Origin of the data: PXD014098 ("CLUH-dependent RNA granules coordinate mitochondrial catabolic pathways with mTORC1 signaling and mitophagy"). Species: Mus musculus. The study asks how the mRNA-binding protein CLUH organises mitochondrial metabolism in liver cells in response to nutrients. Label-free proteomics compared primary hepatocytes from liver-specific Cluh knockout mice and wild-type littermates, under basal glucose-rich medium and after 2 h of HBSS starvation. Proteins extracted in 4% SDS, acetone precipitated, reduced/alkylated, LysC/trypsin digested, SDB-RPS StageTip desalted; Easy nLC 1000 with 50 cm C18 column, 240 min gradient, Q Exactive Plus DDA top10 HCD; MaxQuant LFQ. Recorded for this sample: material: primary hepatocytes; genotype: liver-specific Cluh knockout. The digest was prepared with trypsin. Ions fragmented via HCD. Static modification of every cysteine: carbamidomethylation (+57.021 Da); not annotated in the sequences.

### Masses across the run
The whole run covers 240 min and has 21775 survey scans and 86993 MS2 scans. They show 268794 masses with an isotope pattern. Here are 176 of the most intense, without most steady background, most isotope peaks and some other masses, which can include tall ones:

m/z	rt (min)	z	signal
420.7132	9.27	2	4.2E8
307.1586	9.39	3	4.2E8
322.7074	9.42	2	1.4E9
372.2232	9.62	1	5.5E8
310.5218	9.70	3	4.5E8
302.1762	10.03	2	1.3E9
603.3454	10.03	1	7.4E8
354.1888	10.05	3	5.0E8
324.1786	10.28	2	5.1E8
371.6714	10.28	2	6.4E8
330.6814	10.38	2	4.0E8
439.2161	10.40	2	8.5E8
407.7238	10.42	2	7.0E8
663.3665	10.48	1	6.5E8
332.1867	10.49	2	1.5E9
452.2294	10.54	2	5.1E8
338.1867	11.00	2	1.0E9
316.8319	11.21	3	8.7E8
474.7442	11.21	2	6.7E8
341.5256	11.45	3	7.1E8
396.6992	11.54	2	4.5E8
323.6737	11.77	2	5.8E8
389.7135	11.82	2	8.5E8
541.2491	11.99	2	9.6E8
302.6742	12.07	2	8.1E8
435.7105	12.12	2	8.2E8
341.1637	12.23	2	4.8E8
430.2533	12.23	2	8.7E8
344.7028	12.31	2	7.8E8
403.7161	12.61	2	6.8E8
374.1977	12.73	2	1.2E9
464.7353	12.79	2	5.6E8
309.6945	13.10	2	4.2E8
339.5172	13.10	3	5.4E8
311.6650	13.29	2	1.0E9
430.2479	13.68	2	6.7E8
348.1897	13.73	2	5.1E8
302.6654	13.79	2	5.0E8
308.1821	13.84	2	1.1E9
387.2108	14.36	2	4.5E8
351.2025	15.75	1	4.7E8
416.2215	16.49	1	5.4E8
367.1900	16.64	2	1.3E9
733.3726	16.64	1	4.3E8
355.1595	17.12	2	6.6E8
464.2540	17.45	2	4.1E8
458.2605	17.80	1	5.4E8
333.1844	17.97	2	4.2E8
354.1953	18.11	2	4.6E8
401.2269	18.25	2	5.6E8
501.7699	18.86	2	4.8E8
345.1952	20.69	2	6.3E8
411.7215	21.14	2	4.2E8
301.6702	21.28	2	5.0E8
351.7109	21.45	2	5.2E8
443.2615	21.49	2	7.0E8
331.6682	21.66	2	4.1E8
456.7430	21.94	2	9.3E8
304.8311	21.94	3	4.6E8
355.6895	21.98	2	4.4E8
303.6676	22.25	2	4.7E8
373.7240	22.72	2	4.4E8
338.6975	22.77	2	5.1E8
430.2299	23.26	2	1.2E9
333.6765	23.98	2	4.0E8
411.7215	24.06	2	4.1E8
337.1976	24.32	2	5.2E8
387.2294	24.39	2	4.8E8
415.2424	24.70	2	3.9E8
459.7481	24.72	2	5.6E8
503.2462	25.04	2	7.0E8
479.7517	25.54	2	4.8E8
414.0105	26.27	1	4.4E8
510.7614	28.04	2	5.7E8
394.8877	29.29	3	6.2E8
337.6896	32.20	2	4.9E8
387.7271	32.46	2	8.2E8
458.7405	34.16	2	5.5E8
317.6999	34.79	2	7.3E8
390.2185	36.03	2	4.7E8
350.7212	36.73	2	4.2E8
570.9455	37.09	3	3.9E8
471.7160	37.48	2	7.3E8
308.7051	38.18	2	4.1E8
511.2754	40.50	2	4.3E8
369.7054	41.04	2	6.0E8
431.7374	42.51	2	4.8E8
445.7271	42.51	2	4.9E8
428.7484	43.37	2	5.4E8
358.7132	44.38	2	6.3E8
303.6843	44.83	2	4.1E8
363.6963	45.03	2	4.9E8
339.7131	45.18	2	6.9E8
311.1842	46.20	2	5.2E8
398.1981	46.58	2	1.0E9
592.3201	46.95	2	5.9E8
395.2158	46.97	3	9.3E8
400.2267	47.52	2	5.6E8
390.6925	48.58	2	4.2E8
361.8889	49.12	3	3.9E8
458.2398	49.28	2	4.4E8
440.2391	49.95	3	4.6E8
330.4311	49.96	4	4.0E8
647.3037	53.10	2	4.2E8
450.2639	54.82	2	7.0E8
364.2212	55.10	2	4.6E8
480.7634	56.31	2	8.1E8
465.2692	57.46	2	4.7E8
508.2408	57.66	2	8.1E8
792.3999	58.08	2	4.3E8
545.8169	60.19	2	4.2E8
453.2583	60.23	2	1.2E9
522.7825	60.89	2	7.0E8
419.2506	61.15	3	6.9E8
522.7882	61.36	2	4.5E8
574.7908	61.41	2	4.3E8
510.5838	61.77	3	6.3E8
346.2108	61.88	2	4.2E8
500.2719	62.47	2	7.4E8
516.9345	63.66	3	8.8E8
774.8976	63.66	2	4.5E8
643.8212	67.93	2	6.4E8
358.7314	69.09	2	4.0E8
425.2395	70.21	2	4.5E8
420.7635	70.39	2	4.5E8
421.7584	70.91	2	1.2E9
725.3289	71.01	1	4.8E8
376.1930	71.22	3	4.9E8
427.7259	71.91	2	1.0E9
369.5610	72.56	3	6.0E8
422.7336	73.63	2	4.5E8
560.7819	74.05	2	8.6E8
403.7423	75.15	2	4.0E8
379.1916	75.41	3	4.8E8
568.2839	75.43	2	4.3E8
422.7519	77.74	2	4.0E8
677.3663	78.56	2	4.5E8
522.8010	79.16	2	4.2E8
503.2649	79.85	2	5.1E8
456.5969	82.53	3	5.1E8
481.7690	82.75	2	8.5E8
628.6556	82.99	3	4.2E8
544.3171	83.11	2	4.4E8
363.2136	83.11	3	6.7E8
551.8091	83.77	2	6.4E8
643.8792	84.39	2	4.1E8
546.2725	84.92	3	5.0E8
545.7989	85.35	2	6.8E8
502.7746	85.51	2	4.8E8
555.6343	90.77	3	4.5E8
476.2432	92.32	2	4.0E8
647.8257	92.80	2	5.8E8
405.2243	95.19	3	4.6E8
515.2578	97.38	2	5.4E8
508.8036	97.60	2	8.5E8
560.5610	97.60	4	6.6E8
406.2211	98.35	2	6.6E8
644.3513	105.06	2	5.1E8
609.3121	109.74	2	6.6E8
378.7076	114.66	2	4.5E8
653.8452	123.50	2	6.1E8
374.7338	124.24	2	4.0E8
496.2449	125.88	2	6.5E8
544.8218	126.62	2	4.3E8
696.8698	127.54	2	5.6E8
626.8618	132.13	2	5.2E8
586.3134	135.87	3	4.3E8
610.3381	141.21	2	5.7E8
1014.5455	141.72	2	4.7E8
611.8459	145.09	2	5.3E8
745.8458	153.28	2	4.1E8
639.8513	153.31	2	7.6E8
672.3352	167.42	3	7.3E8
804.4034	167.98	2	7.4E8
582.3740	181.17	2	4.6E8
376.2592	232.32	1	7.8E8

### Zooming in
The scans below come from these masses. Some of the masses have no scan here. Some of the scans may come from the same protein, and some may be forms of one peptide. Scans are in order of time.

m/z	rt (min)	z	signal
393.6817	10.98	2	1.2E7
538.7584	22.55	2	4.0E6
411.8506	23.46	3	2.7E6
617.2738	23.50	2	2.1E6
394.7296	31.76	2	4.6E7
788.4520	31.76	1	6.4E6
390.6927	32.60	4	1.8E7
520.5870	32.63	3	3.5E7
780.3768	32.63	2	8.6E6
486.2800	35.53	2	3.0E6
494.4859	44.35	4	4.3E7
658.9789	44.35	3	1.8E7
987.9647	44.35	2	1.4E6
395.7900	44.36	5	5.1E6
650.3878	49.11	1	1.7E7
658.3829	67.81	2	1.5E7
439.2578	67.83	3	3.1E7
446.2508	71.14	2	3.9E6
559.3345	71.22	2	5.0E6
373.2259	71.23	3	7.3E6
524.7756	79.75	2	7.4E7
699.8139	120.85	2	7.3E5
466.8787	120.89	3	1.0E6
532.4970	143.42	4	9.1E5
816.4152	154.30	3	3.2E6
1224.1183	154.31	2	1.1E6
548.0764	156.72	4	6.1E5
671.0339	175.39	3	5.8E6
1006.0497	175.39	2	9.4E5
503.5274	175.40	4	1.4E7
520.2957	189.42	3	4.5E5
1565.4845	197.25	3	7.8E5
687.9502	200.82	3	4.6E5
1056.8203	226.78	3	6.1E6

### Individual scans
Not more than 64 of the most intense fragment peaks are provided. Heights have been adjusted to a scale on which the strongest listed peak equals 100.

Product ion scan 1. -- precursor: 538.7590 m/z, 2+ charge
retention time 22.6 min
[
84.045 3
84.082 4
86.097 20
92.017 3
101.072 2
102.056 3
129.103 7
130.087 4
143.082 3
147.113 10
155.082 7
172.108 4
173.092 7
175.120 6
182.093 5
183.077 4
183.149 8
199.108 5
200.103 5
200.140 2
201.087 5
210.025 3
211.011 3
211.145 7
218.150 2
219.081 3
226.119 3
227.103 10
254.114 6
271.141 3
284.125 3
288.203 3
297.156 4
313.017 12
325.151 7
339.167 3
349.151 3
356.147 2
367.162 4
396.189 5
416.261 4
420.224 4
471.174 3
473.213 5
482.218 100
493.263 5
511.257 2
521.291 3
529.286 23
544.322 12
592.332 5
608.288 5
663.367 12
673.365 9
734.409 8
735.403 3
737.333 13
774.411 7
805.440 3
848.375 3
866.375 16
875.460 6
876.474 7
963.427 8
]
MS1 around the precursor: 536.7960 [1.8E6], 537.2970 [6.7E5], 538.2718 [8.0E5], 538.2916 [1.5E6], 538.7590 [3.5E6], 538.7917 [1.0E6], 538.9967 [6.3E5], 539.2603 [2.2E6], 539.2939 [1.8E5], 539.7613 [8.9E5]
Match: LPEEDSSTAK (very high, 99%)
Source protein: Molybdenum cofactor biosynthesis protein 1 (Mocs1, Q5RKZ7)
Peak annotations: 84.045 [Imm-E-H2O], 84.082 [Imm-K-NH3], 86.097 [Imm-L/I], 102.056 [Imm-E], 129.103 [y1-H2O], 130.087 [y1-NH3], 147.113 [y1], 155.082 [TA-H2O internal], 173.092 [TA internal], 183.149 [a2], 199.108 [PE-CO internal], 200.140 [y2-H2O], 211.145 [b2], 218.150 [y2], 227.103 [PE internal], 356.147 [PEE internal], 471.174 [PEED internal], 473.213 [y9-H2O 2+], 482.218 [y9 2+], 493.263 [y5], 608.288 [y6], 737.333 [y7], 866.375 [y8], 963.427 [y9]
Likely interfering peptide: EATTEQQLR, 2+, precursor 538.27. Ions: 175.120 [y1], 201.087 [b2], 288.203 [y2], 416.261 [y3], 544.322 [y4], 673.365 [y5], 774.411 [y6], 875.460 [y7]

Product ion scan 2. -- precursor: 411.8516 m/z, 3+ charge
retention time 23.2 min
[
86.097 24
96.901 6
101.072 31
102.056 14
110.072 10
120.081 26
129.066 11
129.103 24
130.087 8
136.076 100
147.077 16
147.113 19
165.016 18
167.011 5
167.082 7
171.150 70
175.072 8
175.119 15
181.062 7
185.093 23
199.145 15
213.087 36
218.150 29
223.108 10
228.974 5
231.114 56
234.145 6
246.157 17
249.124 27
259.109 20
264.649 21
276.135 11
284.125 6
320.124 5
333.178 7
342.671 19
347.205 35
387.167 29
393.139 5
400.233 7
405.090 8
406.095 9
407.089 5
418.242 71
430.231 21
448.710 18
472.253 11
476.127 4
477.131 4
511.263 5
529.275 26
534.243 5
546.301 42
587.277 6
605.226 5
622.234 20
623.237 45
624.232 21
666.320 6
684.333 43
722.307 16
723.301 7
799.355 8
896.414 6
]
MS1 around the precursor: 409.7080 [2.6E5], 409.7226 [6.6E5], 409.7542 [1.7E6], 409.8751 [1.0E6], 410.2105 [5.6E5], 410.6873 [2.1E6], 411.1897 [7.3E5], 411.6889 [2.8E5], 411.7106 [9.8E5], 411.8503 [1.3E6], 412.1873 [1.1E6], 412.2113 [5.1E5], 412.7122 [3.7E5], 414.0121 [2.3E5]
Match: SSYPDPDTHSK (very high, 99%)
Source protein: Molybdenum cofactor biosynthesis protein 1 (Mocs1, Q5RKZ7)
Peak annotations: 110.072 [Imm-H], 129.103 [y1-H2O], 130.087 [y1-NH3], 136.076 [Imm-Y], 147.077 [a2], 147.113 [y1], 175.072 [b2], 234.145 [y2], 320.124 [b3-H2O], 342.671 [y6 2+], 448.710 [y8 2+], 472.253 [y4], 587.277 [y5], 666.320 [y6-H2O], 684.333 [y6], 799.355 [y7], 896.414 [y8]

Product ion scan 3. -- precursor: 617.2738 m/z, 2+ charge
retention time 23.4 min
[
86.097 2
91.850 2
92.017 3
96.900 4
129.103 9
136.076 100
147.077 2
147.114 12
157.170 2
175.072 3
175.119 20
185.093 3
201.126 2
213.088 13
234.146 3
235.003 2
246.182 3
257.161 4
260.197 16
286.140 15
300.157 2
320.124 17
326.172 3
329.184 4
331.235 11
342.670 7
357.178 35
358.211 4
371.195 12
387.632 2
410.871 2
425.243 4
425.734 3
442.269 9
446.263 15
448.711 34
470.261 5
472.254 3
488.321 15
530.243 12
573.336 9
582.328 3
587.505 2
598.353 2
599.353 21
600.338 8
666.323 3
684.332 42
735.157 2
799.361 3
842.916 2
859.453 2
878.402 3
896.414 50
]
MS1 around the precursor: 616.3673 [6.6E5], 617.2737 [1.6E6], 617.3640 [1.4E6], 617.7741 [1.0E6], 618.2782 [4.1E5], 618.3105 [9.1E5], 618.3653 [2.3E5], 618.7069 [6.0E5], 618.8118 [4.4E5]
Same neutral mass as scan 2, at another charge and at about the same time. The peaks in common include scan 2's y1, y2, y4, y6, y6 2+, y7, y8 and y8 2+.
Match: SSYPDPDTHSK (very high, 99%)
Source protein: Molybdenum cofactor biosynthesis protein 1 (Mocs1, Q5RKZ7)
Peak annotations: 129.103 [y1-H2O], 136.076 [Imm-Y], 147.077 [a2], 147.114 [y1], 175.072 [b2], 185.093 [PD-CO internal], 213.088 [PD internal], 234.146 [y2], 320.124 [b3-H2O], 342.670 [y6 2+], 448.711 [y8 2+], 472.254 [y4], 530.243 [y9 2+], 666.323 [y6-H2O], 684.332 [y6], 799.361 [y7], 878.402 [y8-H2O], 896.414 [y8]

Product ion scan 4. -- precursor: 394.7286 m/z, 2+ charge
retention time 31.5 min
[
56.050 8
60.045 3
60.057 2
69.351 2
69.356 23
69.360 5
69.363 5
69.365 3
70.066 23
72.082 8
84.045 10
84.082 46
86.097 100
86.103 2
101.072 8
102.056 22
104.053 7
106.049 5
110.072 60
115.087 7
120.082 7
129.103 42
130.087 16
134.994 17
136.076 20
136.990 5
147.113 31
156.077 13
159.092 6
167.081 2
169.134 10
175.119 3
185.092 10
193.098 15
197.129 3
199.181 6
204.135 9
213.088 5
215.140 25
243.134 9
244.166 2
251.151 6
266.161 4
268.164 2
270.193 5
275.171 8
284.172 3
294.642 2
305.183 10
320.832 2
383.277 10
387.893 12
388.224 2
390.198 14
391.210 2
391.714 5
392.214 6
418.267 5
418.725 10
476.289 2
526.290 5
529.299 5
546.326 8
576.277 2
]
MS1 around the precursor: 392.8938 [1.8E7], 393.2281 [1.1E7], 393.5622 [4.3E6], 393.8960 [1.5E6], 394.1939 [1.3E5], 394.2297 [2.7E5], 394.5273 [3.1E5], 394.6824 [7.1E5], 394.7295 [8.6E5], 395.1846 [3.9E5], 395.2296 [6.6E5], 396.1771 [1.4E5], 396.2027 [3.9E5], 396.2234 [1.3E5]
Match: LEQLSAK (high, 90%)
Source protein: 5-cytosine rRNA methyltransferase NSUN4 (Nsun4, Q9CZ57)
Peak annotations: 60.045 [Imm-S], 84.045 [Imm-E-H2O], 84.082 [Imm-K-NH3], 86.097 [Imm-L/I], 101.072 [Imm-Q], 102.056 [Imm-E], 129.103 [y1-H2O], 130.087 [y1-NH3], 147.113 [y1], 215.140 [a2], 243.134 [b2], 305.183 [y3], 418.267 [y4], 529.299 [y5-NH3], 546.326 [y5]

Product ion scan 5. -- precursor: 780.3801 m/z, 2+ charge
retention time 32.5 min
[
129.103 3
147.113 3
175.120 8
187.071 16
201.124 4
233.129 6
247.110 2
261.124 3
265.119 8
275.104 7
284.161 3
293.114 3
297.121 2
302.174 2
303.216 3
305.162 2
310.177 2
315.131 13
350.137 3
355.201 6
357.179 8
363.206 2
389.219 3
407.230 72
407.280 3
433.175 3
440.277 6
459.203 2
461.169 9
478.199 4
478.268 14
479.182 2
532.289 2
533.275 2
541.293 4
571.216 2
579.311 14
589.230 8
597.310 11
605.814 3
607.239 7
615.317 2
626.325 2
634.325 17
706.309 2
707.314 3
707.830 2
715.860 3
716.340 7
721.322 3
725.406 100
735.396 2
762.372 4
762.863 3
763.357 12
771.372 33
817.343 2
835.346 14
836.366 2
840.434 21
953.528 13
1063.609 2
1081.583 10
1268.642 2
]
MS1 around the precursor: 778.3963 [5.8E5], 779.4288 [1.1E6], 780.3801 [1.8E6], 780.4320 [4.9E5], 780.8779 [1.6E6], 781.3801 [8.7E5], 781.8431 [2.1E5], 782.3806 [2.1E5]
Match: EYGEQIDPSTHRK (very high, 99%)
Source protein: Protein canopy homolog 2 (Cnpy2, Q9QXT0)
Peak annotations: 129.103 [y1-H2O], 147.113 [y1], 187.071 [GE internal], 265.119 [a2], 275.104 [b2-H2O], 293.114 [b2], 297.121 [GEQ-H2O internal], 303.216 [y2], 315.131 [GEQ internal], 350.137 [b3], 357.179 [QID internal], 363.206 [y6 2+], 440.277 [y3], 461.169 [b4-H2O], 478.199 [YGEQ internal], 479.182 [b4], 532.289 [y9-H2O 2+], 541.293 [y9 2+], 589.230 [b5-H2O], 597.310 [y10-NH3 2+], 605.814 [y10 2+], 607.239 [b5], 634.325 [y11 2+], 707.314 [b12 2+], 715.860 [y12 2+], 725.406 [y6], 771.372 [precursor-H2O 2+], 817.343 [b7-H2O], 835.346 [b7], 840.434 [y7], 953.528 [y8], 1081.583 [y9]

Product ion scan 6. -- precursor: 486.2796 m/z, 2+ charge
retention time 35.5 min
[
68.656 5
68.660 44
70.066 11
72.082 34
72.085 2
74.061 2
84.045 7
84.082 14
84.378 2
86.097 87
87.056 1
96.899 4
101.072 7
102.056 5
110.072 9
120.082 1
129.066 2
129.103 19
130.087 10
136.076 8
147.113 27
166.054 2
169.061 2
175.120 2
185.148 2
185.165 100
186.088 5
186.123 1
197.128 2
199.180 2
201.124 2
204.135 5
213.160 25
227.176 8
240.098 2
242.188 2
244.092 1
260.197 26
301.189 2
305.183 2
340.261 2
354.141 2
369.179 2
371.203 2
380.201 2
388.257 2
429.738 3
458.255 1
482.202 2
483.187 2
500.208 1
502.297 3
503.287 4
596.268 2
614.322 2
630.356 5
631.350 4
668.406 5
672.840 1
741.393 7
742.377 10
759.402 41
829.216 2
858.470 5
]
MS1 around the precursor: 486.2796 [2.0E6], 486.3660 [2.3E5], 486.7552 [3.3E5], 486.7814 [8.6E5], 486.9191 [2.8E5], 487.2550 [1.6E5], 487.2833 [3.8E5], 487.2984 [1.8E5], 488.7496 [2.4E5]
Match: LVQQN[+0.9840]QLK (moderate, 65%); LVQQ[+0.9840]NQLK (very low, 20%); LVQQNQ[+0.9840]LK (very low, 10%); LVQ[+0.9840]QNQLK (very low, 5%)
Source protein: Molybdenum cofactor biosynthesis protein 1 (Mocs1, Q5RKZ7)
Peak annotations (first sequence): 72.082 [Imm-V], 84.045 [Imm-Q-NH3], 84.082 [Imm-K-NH3], 86.097 [Imm-L/I], 101.072 [Imm-Q], 129.103 [y1-H2O], 130.087 [y1-NH3], 147.113 [y1], 185.165 [a2], 213.160 [b2], 242.188 [y2-H2O], 244.092 [QN[+0.9840] internal], 260.197 [y2], 380.201 [y6 2+], 388.257 [y3], 429.738 [y7 2+], 500.208 [QQN[+0.9840]Q internal], 503.287 [y4], 614.322 [y5-NH3], 742.377 [y6-NH3], 759.402 [y6], 858.470 [y7]

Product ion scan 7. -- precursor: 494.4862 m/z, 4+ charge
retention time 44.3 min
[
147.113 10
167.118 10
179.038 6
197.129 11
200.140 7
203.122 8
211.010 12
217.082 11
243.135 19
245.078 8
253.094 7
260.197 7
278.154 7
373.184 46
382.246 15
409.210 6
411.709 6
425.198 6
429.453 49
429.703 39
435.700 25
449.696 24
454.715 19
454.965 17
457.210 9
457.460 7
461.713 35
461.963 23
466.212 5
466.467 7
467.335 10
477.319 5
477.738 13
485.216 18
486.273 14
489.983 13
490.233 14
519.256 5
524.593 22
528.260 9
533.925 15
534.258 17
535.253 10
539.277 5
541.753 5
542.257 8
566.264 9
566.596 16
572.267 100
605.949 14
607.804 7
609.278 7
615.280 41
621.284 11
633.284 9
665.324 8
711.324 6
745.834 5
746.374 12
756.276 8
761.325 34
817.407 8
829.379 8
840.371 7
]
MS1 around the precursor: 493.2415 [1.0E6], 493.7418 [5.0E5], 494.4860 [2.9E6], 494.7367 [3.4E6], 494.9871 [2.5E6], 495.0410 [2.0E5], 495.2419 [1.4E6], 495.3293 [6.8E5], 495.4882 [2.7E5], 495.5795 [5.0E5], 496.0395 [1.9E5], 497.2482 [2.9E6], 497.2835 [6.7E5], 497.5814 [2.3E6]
Match: RTDLCDHALHRSHDEL (very high, 99%)
Source protein: Protein canopy homolog 2 (Cnpy2, Q9QXT0)
Peak annotations: 243.135 [y2-H2O], 373.184 [b3], 449.696 [b7 2+], 485.216 [b8 2+], 486.273 [b4], 489.983 [precursor-H2O 4+], 490.233 [precursor-NH3 4+], 533.925 [b13 3+], 534.258 [b13 3+ 13C], 539.277 [y9 2+], 541.753 [b9 2+], 572.267 [b14 3+], 607.804 [y10 2+], 615.280 [b15 3+], 665.324 [y11 2+], 761.325 [b6]

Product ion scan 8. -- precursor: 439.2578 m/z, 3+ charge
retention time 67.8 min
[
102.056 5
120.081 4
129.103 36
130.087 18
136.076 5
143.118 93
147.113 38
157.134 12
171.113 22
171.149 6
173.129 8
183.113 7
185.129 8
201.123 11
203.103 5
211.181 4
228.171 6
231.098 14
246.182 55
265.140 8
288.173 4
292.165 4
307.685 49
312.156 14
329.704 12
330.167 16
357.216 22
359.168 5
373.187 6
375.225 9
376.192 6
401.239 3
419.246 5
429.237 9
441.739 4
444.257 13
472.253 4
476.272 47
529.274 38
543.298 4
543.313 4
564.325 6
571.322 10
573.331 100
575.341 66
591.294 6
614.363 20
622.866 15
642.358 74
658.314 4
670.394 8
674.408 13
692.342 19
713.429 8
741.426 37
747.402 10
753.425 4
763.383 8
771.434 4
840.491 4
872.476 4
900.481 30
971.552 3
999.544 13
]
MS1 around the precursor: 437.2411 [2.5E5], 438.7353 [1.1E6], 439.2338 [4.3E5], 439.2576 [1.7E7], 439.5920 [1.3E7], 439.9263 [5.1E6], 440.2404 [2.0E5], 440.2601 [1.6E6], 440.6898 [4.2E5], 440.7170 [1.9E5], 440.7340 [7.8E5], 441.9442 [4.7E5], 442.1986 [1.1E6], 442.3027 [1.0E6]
Match: AVSRDIVVTEVK (very high, 99%)
Source protein: Molybdenum cofactor biosynthesis protein 1 (Mocs1, Q5RKZ7)
Peak annotations: 102.056 [Imm-E], 129.103 [y1-H2O], 130.087 [y1-NH3], 143.118 [a2], 147.113 [y1], 171.113 [b2], 173.129 [VT-CO internal], 183.113 [VT-H2O internal], 201.123 [VT internal], 203.103 [TE-CO internal], 228.171 [y2-H2O], 231.098 [TE internal], 246.182 [y2], 265.140 [b5 2+], 288.173 [y5 2+], 312.156 [VTE-H2O internal], 330.167 [VTE internal], 357.216 [y3-H2O], 359.168 [SRD internal], 375.225 [y3], 429.237 [VVTE internal], 472.253 [SRDI internal], 476.272 [y4], 529.274 [b5], 564.325 [y10-H2O 2+], 573.331 [y10 2+], 575.341 [y5], 614.363 [a6], 622.866 [y11 2+], 642.358 [b6], 674.408 [y6], 713.429 [a7], 741.426 [b7], 840.491 [b8]

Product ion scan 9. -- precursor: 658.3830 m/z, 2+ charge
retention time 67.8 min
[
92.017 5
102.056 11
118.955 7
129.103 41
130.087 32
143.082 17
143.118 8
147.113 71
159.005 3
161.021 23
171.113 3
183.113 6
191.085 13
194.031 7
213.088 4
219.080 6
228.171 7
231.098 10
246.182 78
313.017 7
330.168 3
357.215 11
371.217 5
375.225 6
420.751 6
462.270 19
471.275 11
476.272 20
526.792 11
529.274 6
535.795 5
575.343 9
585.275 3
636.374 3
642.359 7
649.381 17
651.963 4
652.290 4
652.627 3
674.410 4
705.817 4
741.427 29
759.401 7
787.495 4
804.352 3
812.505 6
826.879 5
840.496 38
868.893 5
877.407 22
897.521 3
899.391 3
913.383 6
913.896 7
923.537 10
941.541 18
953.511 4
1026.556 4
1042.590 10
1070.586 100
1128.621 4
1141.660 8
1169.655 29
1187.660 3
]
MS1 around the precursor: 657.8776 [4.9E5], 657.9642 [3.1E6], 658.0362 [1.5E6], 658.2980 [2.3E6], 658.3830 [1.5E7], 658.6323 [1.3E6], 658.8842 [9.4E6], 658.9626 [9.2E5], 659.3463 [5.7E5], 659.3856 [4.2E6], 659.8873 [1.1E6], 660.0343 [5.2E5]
Same neutral mass as scan 8, in a different charge state and at about the same time. Shared peaks include scan 8's b7, b8, y1, y2, y3, y4, y5 and y6.
Match: AVSRDIVVTEVK (very high, 99%)
Source protein: Molybdenum cofactor biosynthesis protein 1 (Mocs1, Q5RKZ7)
Peak annotations: 102.056 [Imm-E], 129.103 [y1-H2O], 130.087 [y1-NH3], 143.118 [a2], 147.113 [y1], 171.113 [b2], 213.088 [TE-H2O internal], 228.171 [y2-H2O], 231.098 [TE internal], 246.182 [y2], 330.168 [VTE internal], 357.215 [y3-H2O], 371.217 [b7 2+], 375.225 [y3], 420.751 [b8 2+], 462.270 [b9-H2O 2+], 471.275 [b9 2+], 476.272 [y4], 526.792 [b10-H2O 2+], 529.274 [b5], 535.795 [b10 2+], 575.343 [y5], 642.359 [b6], 649.381 [precursor-H2O 2+], 674.410 [y6], 741.427 [b7], 787.495 [y7], 812.505 [a8], 840.496 [b8], 923.537 [b9-H2O], 941.541 [b9], 1042.590 [a10], 1070.586 [b10], 1128.621 [y10-NH3], 1141.660 [a11], 1169.655 [b11]

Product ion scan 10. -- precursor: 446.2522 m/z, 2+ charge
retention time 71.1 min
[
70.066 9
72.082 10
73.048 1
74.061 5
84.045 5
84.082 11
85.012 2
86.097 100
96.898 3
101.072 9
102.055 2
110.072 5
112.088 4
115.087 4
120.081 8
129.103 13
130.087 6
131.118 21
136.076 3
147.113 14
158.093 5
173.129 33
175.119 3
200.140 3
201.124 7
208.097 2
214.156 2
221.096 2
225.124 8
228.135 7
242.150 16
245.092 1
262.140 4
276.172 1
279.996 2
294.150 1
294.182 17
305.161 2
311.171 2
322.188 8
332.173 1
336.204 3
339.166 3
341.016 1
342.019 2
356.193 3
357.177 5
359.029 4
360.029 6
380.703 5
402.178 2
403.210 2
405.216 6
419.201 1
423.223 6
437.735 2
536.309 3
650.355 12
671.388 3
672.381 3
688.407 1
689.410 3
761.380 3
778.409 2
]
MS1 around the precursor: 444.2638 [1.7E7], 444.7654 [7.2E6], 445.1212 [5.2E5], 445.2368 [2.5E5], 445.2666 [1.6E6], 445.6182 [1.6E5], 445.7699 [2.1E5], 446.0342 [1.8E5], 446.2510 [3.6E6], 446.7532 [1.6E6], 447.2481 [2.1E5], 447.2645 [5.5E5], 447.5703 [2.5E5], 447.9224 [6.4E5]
Match: AAVNIEFK (very high, 98%)
Source protein: ATP-binding cassette sub-family G member 1 (Abcg1, Q64343)
Peak annotations: 72.082 [Imm-V], 84.045 [Imm-E-H2O], 84.082 [Imm-K-NH3], 86.097 [Imm-L/I], 102.055 [Imm-E], 115.087 [a2], 120.081 [Imm-F], 129.103 [y1-H2O], 130.087 [y1-NH3], 147.113 [y1], 200.140 [NI-CO internal], 214.156 [a3], 228.135 [NI internal], 242.150 [b3], 276.172 [y2-H2O], 294.182 [y2], 339.166 [b4-NH3], 356.193 [b4], 357.177 [NIE internal], 405.216 [y3-H2O], 423.223 [y3], 437.735 [precursor-NH3 2+], 536.309 [y4], 650.355 [y5]

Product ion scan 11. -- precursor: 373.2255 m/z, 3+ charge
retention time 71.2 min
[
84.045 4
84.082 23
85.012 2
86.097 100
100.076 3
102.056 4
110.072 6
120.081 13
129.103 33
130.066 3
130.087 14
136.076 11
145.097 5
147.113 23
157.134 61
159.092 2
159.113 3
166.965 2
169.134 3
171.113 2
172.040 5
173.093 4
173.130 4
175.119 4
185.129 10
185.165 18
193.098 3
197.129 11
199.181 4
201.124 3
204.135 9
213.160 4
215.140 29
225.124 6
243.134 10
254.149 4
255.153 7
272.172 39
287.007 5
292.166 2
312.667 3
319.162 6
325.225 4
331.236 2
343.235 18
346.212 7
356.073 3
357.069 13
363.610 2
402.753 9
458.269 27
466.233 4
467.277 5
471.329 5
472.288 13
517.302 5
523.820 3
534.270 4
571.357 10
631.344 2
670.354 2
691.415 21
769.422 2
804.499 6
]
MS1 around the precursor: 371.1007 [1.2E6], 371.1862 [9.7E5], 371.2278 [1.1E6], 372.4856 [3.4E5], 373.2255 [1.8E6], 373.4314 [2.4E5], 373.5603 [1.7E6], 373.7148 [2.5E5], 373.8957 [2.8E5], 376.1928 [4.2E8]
Match: AIELGYKPVK (very high, 99%)
Source protein: Molybdenum cofactor biosynthesis protein 1 (Mocs1, Q5RKZ7)
Peak annotations: 84.045 [Imm-E-H2O], 84.082 [Imm-K-NH3], 86.097 [Imm-L/I], 102.056 [Imm-E], 129.103 [y1-H2O], 130.087 [y1-NH3], 136.076 [Imm-Y], 147.113 [y1], 157.134 [a2], 169.134 [PV-CO internal], 171.113 [LG internal], 185.129 [b2], 197.129 [PV internal], 215.140 [IE-CO internal], 225.124 [IE-H2O internal], 243.134 [IE internal], 292.166 [YK internal], 325.225 [y3-H2O], 343.235 [y3], 346.212 [y6 2+], 402.753 [y7 2+], 458.269 [y8-H2O 2+], 467.277 [y8 2+], 471.329 [y4], 523.820 [y9 2+], 691.415 [y6], 804.499 [y7]

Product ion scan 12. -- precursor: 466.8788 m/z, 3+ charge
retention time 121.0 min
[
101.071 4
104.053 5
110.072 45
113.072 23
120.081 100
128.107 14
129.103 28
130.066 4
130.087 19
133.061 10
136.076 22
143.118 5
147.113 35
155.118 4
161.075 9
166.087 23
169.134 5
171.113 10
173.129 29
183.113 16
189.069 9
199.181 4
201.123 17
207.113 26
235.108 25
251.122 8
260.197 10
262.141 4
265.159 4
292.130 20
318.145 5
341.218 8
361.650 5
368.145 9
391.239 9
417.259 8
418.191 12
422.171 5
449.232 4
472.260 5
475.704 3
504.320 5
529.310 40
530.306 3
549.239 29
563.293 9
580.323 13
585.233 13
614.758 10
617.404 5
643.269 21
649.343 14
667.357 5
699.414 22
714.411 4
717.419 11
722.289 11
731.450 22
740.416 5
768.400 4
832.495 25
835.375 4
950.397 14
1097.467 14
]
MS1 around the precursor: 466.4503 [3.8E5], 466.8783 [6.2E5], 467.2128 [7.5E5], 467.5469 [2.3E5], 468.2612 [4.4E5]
Match: LGMFDLHYCDK (very high, 99%)
Source protein: Alpha-1-antiproteinase (SERPINA1, P34955, Bos taurus), a common contaminant
Peak annotations: 104.053 [Imm-M], 110.072 [Imm-H], 120.081 [Imm-F], 129.103 [y1-H2O], 130.087 [y1-NH3], 136.076 [Imm-Y], 143.118 [a2], 147.113 [y1], 161.075 [GM-CO internal], 171.113 [b2], 189.069 [GM internal], 262.141 [y2], 361.650 [y5 2+], 418.191 [y6 2+], 422.171 [y3], 475.704 [y7 2+], 549.239 [y8 2+], 585.233 [y4], 614.758 [y9 2+], 643.269 [y10 2+], 722.289 [y5], 835.375 [y6], 950.397 [y7], 1097.467 [y8]

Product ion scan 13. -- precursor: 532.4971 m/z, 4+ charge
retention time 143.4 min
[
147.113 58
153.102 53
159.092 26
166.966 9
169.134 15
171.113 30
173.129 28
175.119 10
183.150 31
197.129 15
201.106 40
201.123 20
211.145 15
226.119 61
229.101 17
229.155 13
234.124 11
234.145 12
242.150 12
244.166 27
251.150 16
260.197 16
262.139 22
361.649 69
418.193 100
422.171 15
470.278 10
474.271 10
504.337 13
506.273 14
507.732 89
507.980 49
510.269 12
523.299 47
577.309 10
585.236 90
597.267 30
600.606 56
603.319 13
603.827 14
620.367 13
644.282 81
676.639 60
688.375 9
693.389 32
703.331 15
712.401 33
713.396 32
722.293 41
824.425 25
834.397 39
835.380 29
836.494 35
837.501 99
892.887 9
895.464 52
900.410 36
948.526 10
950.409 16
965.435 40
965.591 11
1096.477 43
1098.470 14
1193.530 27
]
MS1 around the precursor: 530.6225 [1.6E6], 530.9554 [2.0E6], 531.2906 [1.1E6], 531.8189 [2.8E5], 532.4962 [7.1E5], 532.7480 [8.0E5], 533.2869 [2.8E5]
Relative to scan 12, this peptide measures about 728.34 Da heavier. Shared peaks include that scan's y2, y3, y4, y5, y5 2+, y6, y6 2+ and y7.
Match: VPMMNRLGMFDLHYCDK (very high, 99%)
Source protein: Alpha-1-antiproteinase (SERPINA1, P34955, Bos taurus), a common contaminant
Peak annotations: 147.113 [y1], 169.134 [a2], 197.129 [b2], 262.139 [y2], 361.649 [y5 2+], 418.193 [y6 2+], 422.171 [y3], 507.732 [y16 4+], 507.980 [y16 4+ 13C], 585.236 [y4], 600.606 [y14 3+], 644.282 [y15 3+], 676.639 [y16 3+], 722.293 [y5], 824.425 [b7-H2O], 835.380 [y6], 900.410 [y14 2+], 950.409 [y7]

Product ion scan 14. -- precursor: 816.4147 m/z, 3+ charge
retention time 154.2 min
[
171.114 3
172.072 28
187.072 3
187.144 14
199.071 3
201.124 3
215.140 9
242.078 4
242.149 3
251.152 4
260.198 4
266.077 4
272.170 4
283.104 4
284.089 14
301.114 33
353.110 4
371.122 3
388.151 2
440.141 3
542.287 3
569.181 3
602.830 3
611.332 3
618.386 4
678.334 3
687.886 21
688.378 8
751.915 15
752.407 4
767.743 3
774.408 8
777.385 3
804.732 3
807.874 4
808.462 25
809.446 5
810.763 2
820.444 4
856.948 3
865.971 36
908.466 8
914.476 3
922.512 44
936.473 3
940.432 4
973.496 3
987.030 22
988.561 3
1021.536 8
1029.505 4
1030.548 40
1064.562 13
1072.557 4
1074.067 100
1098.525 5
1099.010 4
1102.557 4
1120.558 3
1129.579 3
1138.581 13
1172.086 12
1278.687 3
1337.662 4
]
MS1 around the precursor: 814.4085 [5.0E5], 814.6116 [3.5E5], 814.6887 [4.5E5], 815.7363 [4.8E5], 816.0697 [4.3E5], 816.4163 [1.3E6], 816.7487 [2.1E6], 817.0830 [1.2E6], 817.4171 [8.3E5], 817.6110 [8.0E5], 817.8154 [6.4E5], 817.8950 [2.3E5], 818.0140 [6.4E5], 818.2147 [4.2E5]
Match: NGESSELDLQGIRIDSDISGTLK (very high, 99%)
Source protein: Protein canopy homolog 2 (Cnpy2, Q9QXT0)
Peak annotations: 171.114 [GI internal], 172.072 [b2], 187.072 [GE internal], 187.144 [TL-CO internal], 201.124 [y4-NH3 2+], 215.140 [TL internal], 242.149 [LQ internal], 260.198 [y2], 283.104 [b3-H2O], 284.089 [b3-NH3], 301.114 [b3], 371.122 [b4-NH3], 388.151 [b4], 602.830 [y11 2+], 618.386 [y6], 687.886 [y13 2+], 751.915 [y14 2+], 808.462 [y15 2+], 820.444 [y8], 865.971 [y16 2+], 922.512 [y17 2+], 987.030 [y18 2+], 1021.536 [y19-H2O 2+], 1030.548 [y19 2+], 1074.067 [y20 2+], 1129.579 [y21-H2O 2+], 1138.581 [y21 2+]

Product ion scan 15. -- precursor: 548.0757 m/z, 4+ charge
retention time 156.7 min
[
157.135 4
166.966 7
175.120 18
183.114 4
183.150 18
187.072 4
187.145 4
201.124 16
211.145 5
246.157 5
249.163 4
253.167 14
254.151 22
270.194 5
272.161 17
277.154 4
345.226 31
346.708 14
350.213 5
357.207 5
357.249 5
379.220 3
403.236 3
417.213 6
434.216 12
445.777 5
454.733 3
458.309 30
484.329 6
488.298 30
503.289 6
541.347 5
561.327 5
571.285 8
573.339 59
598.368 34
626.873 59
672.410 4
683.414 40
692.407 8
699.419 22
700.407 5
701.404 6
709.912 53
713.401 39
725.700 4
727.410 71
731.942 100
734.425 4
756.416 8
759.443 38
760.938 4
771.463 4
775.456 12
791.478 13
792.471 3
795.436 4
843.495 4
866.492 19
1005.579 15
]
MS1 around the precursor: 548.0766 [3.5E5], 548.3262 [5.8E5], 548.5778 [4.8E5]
Match: IRLTGGEPLIRPDVVDIVAR (very high, 99%)
Source protein: Molybdenum cofactor biosynthesis protein 1 (Mocs1, Q5RKZ7)
Peak annotations: 175.120 [y1], 183.150 [PL-CO internal], 187.072 [GE internal], 211.145 [PL internal], 246.157 [y2], 253.167 [b2-NH3], 254.151 [LTG-H2O internal], 270.194 [b2], 272.161 [LTG internal], 345.226 [y3], 458.309 [y4], 484.329 [b4], 488.298 [y13 3+], 541.347 [b5], 561.327 [y10-H2O 2+], 573.339 [y5], 598.368 [b6], 626.873 [y11 2+], 672.410 [y6], 683.414 [y12 2+], 692.407 [PLIRPD internal], 699.419 [a7], 701.404 [b13-NH3 2+], 709.912 [b13 2+], 727.410 [b7], 731.942 [y13 2+], 759.443 [b14 2+], 866.492 [b16 2+]

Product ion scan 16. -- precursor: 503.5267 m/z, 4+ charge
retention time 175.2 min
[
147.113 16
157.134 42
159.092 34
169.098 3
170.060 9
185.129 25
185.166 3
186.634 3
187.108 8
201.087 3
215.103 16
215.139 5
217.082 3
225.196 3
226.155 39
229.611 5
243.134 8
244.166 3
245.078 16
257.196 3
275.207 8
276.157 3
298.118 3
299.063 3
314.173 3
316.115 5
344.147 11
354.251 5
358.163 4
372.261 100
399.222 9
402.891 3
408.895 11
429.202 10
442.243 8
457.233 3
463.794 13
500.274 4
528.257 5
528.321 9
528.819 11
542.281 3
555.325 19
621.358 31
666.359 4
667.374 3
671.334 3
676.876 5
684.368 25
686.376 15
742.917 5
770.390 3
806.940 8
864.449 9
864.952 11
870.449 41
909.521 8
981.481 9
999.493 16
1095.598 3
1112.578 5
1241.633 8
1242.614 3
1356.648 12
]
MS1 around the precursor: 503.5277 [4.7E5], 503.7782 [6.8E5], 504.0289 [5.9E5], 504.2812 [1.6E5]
Match: ALVDELEWEIARVDPKK (very high, 99%)
Source protein: Protein canopy homolog 2 (Cnpy2, Q9QXT0)
Peak annotations: 147.113 [y1], 157.134 [a2], 159.092 [Imm-W], 185.129 [b2], 186.634 [y3 2+], 187.108 [VD-CO internal], 215.103 [VD internal], 215.139 [EL-CO internal], 217.082 [DE-CO internal], 226.155 [PK internal], 243.134 [EL internal], 245.078 [DE internal], 257.196 [y2-H2O], 275.207 [y2], 314.173 [EIA internal], 344.147 [VDE internal], 354.251 [y3-H2O], 358.163 [DEL internal], 372.261 [y3], 399.222 [b4], 442.243 [ARVD internal], 457.233 [LVDE internal], 463.794 [y8 2+], 500.274 [a5], 528.257 [b5], 528.321 [y9 2+], 528.819 [y9 2+ 13C], 621.358 [y10 2+], 676.876 [y11-H2O 2+], 770.390 [b7], 806.940 [y13 2+], 864.449 [y14 2+], 864.952 [y14 2+ 13C]

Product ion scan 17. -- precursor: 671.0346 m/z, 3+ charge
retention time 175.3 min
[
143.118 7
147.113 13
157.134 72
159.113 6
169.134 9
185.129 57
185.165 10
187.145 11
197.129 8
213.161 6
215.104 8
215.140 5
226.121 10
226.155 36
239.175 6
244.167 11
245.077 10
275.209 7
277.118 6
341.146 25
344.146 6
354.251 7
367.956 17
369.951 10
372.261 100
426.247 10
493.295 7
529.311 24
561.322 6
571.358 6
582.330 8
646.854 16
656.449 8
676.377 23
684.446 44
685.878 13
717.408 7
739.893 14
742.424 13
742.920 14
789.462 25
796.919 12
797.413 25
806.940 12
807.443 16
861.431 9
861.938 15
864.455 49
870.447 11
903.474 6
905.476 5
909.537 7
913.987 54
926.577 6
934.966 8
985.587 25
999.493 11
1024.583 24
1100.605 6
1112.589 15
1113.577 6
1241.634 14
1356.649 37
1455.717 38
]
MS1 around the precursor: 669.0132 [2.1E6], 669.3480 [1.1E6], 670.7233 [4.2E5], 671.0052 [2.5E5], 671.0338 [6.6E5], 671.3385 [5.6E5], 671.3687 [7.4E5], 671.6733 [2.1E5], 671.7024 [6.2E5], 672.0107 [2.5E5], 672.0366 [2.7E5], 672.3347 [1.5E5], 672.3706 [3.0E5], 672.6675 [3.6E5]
The same neutral mass as scan 16, at another charge and at about the same time. The peaks in common include that scan's b2, y1, y2, y3, y13 2+ and y14 2+.
Match: ALVDELEWEIARVDPKK (very high, 99%)
Source protein: Protein canopy homolog 2 (Cnpy2, Q9QXT0)
Peak annotations: 147.113 [y1], 157.134 [a2], 185.129 [b2], 275.209 [y2], 344.146 [VDE internal], 354.251 [y3-H2O], 372.261 [y3], 685.878 [y11 2+], 742.424 [y12 2+], 742.920 [y12 2+ 13C], 806.940 [y13 2+], 807.443 [y13 2+ 13C], 864.455 [y14 2+], 905.476 [y15-NH3 2+], 913.987 [y15 2+], 926.577 [y8]

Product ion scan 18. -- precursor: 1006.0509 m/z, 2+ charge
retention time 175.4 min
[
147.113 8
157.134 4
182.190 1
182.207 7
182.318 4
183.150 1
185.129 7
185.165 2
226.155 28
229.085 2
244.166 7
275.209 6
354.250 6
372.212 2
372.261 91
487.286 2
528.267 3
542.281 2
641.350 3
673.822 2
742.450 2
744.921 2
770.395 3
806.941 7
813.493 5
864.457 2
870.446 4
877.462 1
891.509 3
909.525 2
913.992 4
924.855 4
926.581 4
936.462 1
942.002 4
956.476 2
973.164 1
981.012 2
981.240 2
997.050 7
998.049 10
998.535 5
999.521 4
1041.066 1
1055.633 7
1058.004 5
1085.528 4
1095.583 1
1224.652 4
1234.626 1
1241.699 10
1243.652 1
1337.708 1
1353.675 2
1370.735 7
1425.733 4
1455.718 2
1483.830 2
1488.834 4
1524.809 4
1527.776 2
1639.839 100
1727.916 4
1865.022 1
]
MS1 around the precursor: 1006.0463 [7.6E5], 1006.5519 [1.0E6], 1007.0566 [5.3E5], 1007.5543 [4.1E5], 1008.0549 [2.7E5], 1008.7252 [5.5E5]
The same neutral mass as scan 17, at another charge and at about the same time. Shared peaks include that scan's b2, y1, y2, y3, y8, y13 2+, y14 2+ and y15 2+.
Match: ALVDELEWEIARVDPKK (very high, 99%)
Source protein: Protein canopy homolog 2 (Cnpy2, Q9QXT0)
Peak annotations: 147.113 [y1], 157.134 [a2], 185.129 [b2], 226.155 [PK internal], 275.209 [y2], 354.250 [y3-H2O], 372.261 [y3], 487.286 [y4], 528.267 [b5], 641.350 [b6], 742.450 [y6], 770.395 [b7], 806.941 [y13 2+], 813.493 [y7], 864.457 [y14 2+], 913.992 [y15 2+], 926.581 [y8], 956.476 [b8], 997.050 [precursor-H2O 2+], 1055.633 [y9], 1085.528 [b9], 1224.652 [y10-NH3], 1241.699 [y10], 1370.735 [y11], 1425.733 [b12], 1483.830 [y12], 1524.809 [b13], 1639.839 [b14], 1727.916 [y14]

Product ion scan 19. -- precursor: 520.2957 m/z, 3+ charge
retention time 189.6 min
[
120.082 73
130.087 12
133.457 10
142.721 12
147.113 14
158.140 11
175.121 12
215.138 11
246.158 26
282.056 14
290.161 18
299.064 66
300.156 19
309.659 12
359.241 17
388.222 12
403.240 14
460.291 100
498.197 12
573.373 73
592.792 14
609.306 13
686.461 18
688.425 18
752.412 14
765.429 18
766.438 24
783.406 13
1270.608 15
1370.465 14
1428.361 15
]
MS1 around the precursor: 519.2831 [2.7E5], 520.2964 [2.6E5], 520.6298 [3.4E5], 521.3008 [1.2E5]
Match: ADLLTTEEILTLAR (very high, 99%)
Source protein: Molybdenum cofactor biosynthesis protein 1 (Mocs1, Q5RKZ7)
Peak annotations: 175.121 [y1], 246.158 [y2], 300.156 [b3], 359.241 [y3], 460.291 [y4], 573.373 [y5], 686.461 [y6]

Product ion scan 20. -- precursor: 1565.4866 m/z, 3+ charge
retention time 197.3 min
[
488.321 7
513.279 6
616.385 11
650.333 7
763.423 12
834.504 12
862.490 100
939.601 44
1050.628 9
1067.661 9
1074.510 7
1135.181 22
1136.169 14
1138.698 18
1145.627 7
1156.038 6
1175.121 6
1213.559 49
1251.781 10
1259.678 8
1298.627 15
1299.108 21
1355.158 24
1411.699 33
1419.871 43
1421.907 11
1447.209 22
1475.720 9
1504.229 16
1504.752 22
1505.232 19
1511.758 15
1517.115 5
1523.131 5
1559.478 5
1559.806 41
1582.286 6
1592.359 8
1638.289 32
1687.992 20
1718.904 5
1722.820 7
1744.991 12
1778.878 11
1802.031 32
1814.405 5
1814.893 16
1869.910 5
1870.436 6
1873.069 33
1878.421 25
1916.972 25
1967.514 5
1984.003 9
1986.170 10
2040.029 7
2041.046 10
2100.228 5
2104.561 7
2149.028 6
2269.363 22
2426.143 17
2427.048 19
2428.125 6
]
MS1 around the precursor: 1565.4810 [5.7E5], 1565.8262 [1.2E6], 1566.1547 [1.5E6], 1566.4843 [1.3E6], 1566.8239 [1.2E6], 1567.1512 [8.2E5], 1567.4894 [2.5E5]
Match: unidentified

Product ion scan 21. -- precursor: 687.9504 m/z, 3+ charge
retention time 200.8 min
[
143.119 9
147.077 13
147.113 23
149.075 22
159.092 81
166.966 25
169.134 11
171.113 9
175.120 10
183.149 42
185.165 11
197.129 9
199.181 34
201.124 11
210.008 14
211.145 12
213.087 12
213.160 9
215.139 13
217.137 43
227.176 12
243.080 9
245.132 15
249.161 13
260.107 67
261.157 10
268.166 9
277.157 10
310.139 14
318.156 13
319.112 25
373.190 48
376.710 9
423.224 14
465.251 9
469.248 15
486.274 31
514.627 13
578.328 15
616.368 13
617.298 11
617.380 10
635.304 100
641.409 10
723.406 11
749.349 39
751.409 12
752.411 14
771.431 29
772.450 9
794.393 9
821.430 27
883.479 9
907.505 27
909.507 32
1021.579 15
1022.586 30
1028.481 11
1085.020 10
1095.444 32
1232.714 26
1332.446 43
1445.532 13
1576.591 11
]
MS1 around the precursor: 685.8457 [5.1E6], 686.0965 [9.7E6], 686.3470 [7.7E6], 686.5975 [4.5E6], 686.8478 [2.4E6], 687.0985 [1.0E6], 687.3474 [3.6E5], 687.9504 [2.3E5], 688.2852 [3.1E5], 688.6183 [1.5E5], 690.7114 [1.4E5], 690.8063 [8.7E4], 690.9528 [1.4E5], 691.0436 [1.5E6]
Match: unidentified

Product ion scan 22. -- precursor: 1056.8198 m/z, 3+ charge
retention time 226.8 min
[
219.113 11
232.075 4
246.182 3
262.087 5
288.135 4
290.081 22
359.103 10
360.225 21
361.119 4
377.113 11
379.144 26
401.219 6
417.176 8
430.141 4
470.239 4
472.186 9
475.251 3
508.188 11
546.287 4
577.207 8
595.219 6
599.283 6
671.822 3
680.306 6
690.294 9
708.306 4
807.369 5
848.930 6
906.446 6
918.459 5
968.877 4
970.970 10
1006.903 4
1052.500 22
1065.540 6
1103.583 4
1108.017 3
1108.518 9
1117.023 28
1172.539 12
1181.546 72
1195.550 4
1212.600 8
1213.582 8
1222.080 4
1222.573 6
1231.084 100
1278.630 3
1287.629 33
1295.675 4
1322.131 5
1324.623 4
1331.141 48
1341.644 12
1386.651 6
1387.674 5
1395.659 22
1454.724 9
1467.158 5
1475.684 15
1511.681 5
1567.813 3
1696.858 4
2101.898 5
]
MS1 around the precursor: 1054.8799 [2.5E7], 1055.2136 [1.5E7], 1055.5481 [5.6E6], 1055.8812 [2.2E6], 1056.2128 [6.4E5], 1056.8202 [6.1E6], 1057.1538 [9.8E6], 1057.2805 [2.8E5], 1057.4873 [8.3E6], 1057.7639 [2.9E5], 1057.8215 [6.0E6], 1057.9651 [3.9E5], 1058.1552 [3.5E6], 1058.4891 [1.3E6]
Match: FACESIVEEYEDELIEFFSREADNVK (very high, 99%)
Source protein: Protein canopy homolog 2 (Cnpy2, Q9QXT0)
Peak annotations: 219.113 [b2], 232.075 [AC internal], 246.182 [y2], 262.087 [CE-CO internal], 290.081 [CE internal], 359.103 [CES-H2O internal], 360.225 [y3], 361.119 [ACE internal], 377.113 [CES internal], 379.144 [b3], 475.251 [y4], 508.188 [b4], 546.287 [y5], 577.207 [b5-H2O], 595.219 [b5], 680.306 [a6], 690.294 [b6-H2O], 708.306 [b6], 807.369 [b7], 848.930 [y14 2+], 906.446 [y15 2+], 918.459 [y8], 970.970 [y16 2+], 1052.500 [y17 2+], 1065.540 [y9], 1108.017 [y18-H2O 2+], 1108.518 [y18-NH3 2+], 1117.023 [y18 2+], 1172.539 [y19-H2O 2+], 1181.546 [y19 2+], 1212.600 [y10], 1222.080 [y20-H2O 2+], 1222.573 [y20-NH3 2+], 1231.084 [y20 2+], 1278.630 [y21-H2O 2+], 1287.629 [y21 2+], 1322.131 [y22-H2O 2+], 1324.623 [y11-NH3], 1331.141 [y22 2+], 1341.644 [y11], 1386.651 [y23-H2O 2+], 1395.659 [y23 2+], 1454.724 [y12], 1467.158 [y24-NH3 2+], 1475.684 [y24 2+], 1511.681 [b25 2+], 1567.813 [y13], 1696.858 [y14]

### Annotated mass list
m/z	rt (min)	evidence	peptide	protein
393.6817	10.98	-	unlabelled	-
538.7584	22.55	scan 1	LPEEDSSTAK	Mocs1
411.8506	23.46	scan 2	SSYPDPDTHSK	Mocs1
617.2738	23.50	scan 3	SSYPDPDTHSK	Mocs1
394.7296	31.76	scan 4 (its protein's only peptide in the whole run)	LEQLSAK	Nsun4 (rests on one peptide)
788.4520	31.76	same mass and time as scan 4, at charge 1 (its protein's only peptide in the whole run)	LEQLSAK	Nsun4 (rests on one peptide)
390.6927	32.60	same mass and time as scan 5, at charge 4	EYGEQIDPSTHRK	Cnpy2
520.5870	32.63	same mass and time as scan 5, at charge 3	EYGEQIDPSTHRK	Cnpy2
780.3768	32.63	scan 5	EYGEQIDPSTHRK	Cnpy2
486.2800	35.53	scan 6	LVQQN[+0.9840]QLK (site uncertain)	Mocs1
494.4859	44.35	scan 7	RTDLCDHALHRSHDEL	Cnpy2
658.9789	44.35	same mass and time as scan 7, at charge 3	RTDLCDHALHRSHDEL	Cnpy2
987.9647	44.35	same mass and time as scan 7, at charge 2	RTDLCDHALHRSHDEL	Cnpy2
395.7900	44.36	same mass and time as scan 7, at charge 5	RTDLCDHALHRSHDEL	Cnpy2
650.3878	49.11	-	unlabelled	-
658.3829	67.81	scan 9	AVSRDIVVTEVK	Mocs1
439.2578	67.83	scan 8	AVSRDIVVTEVK	Mocs1
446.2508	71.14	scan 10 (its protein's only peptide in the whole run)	AAVNIEFK	Abcg1 (rests on one peptide)
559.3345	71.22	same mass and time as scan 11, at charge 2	AIELGYKPVK	Mocs1
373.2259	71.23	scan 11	AIELGYKPVK	Mocs1
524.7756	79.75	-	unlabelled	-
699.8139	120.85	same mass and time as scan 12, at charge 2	LGMFDLHYCDK	SERPINA1 of Bos taurus, a contaminant
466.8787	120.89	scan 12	LGMFDLHYCDK	SERPINA1 of Bos taurus, a contaminant
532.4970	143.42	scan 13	VPMMNRLGMFDLHYCDK	SERPINA1 of Bos taurus, a contaminant
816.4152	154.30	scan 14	NGESSELDLQGIRIDSDISGTLK	Cnpy2
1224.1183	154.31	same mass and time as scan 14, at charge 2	NGESSELDLQGIRIDSDISGTLK	Cnpy2
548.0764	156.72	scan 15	IRLTGGEPLIRPDVVDIVAR	Mocs1
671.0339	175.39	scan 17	ALVDELEWEIARVDPKK	Cnpy2
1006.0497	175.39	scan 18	ALVDELEWEIARVDPKK	Cnpy2
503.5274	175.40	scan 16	ALVDELEWEIARVDPKK	Cnpy2
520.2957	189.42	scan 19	ADLLTTEEILTLAR	Mocs1
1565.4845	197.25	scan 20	unlabelled	-
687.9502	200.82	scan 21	unlabelled	-
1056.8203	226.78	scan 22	FACESIVEEYEDELIEFFSREADNVK	Cnpy2

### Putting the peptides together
- Scans 1, 2, 3, 6, 8, 9, 11, 15 and 19: 7 peptides of Molybdenum cofactor biosynthesis protein 1 (Mocs1, Q5RKZ7). These scans cover residues 99-112, 122-141, 206-215, 281-290, 450-460, 521-528 and 610-621 of its 636 residues.
- Scans 5, 7, 14, 16, 17, 18 and 22: 5 peptides of Protein canopy homolog 2 (Cnpy2, Q9QXT0). These scans cover residues 33-49, 91-103, 112-160 and 167-182 of its 182 residues.
- Scans 12 and 13: 2 peptides of Alpha-1-antiproteinase (SERPINA1, P34955, Bos taurus), a common contaminant. These scans cover residues 240-256 of its 416 residues.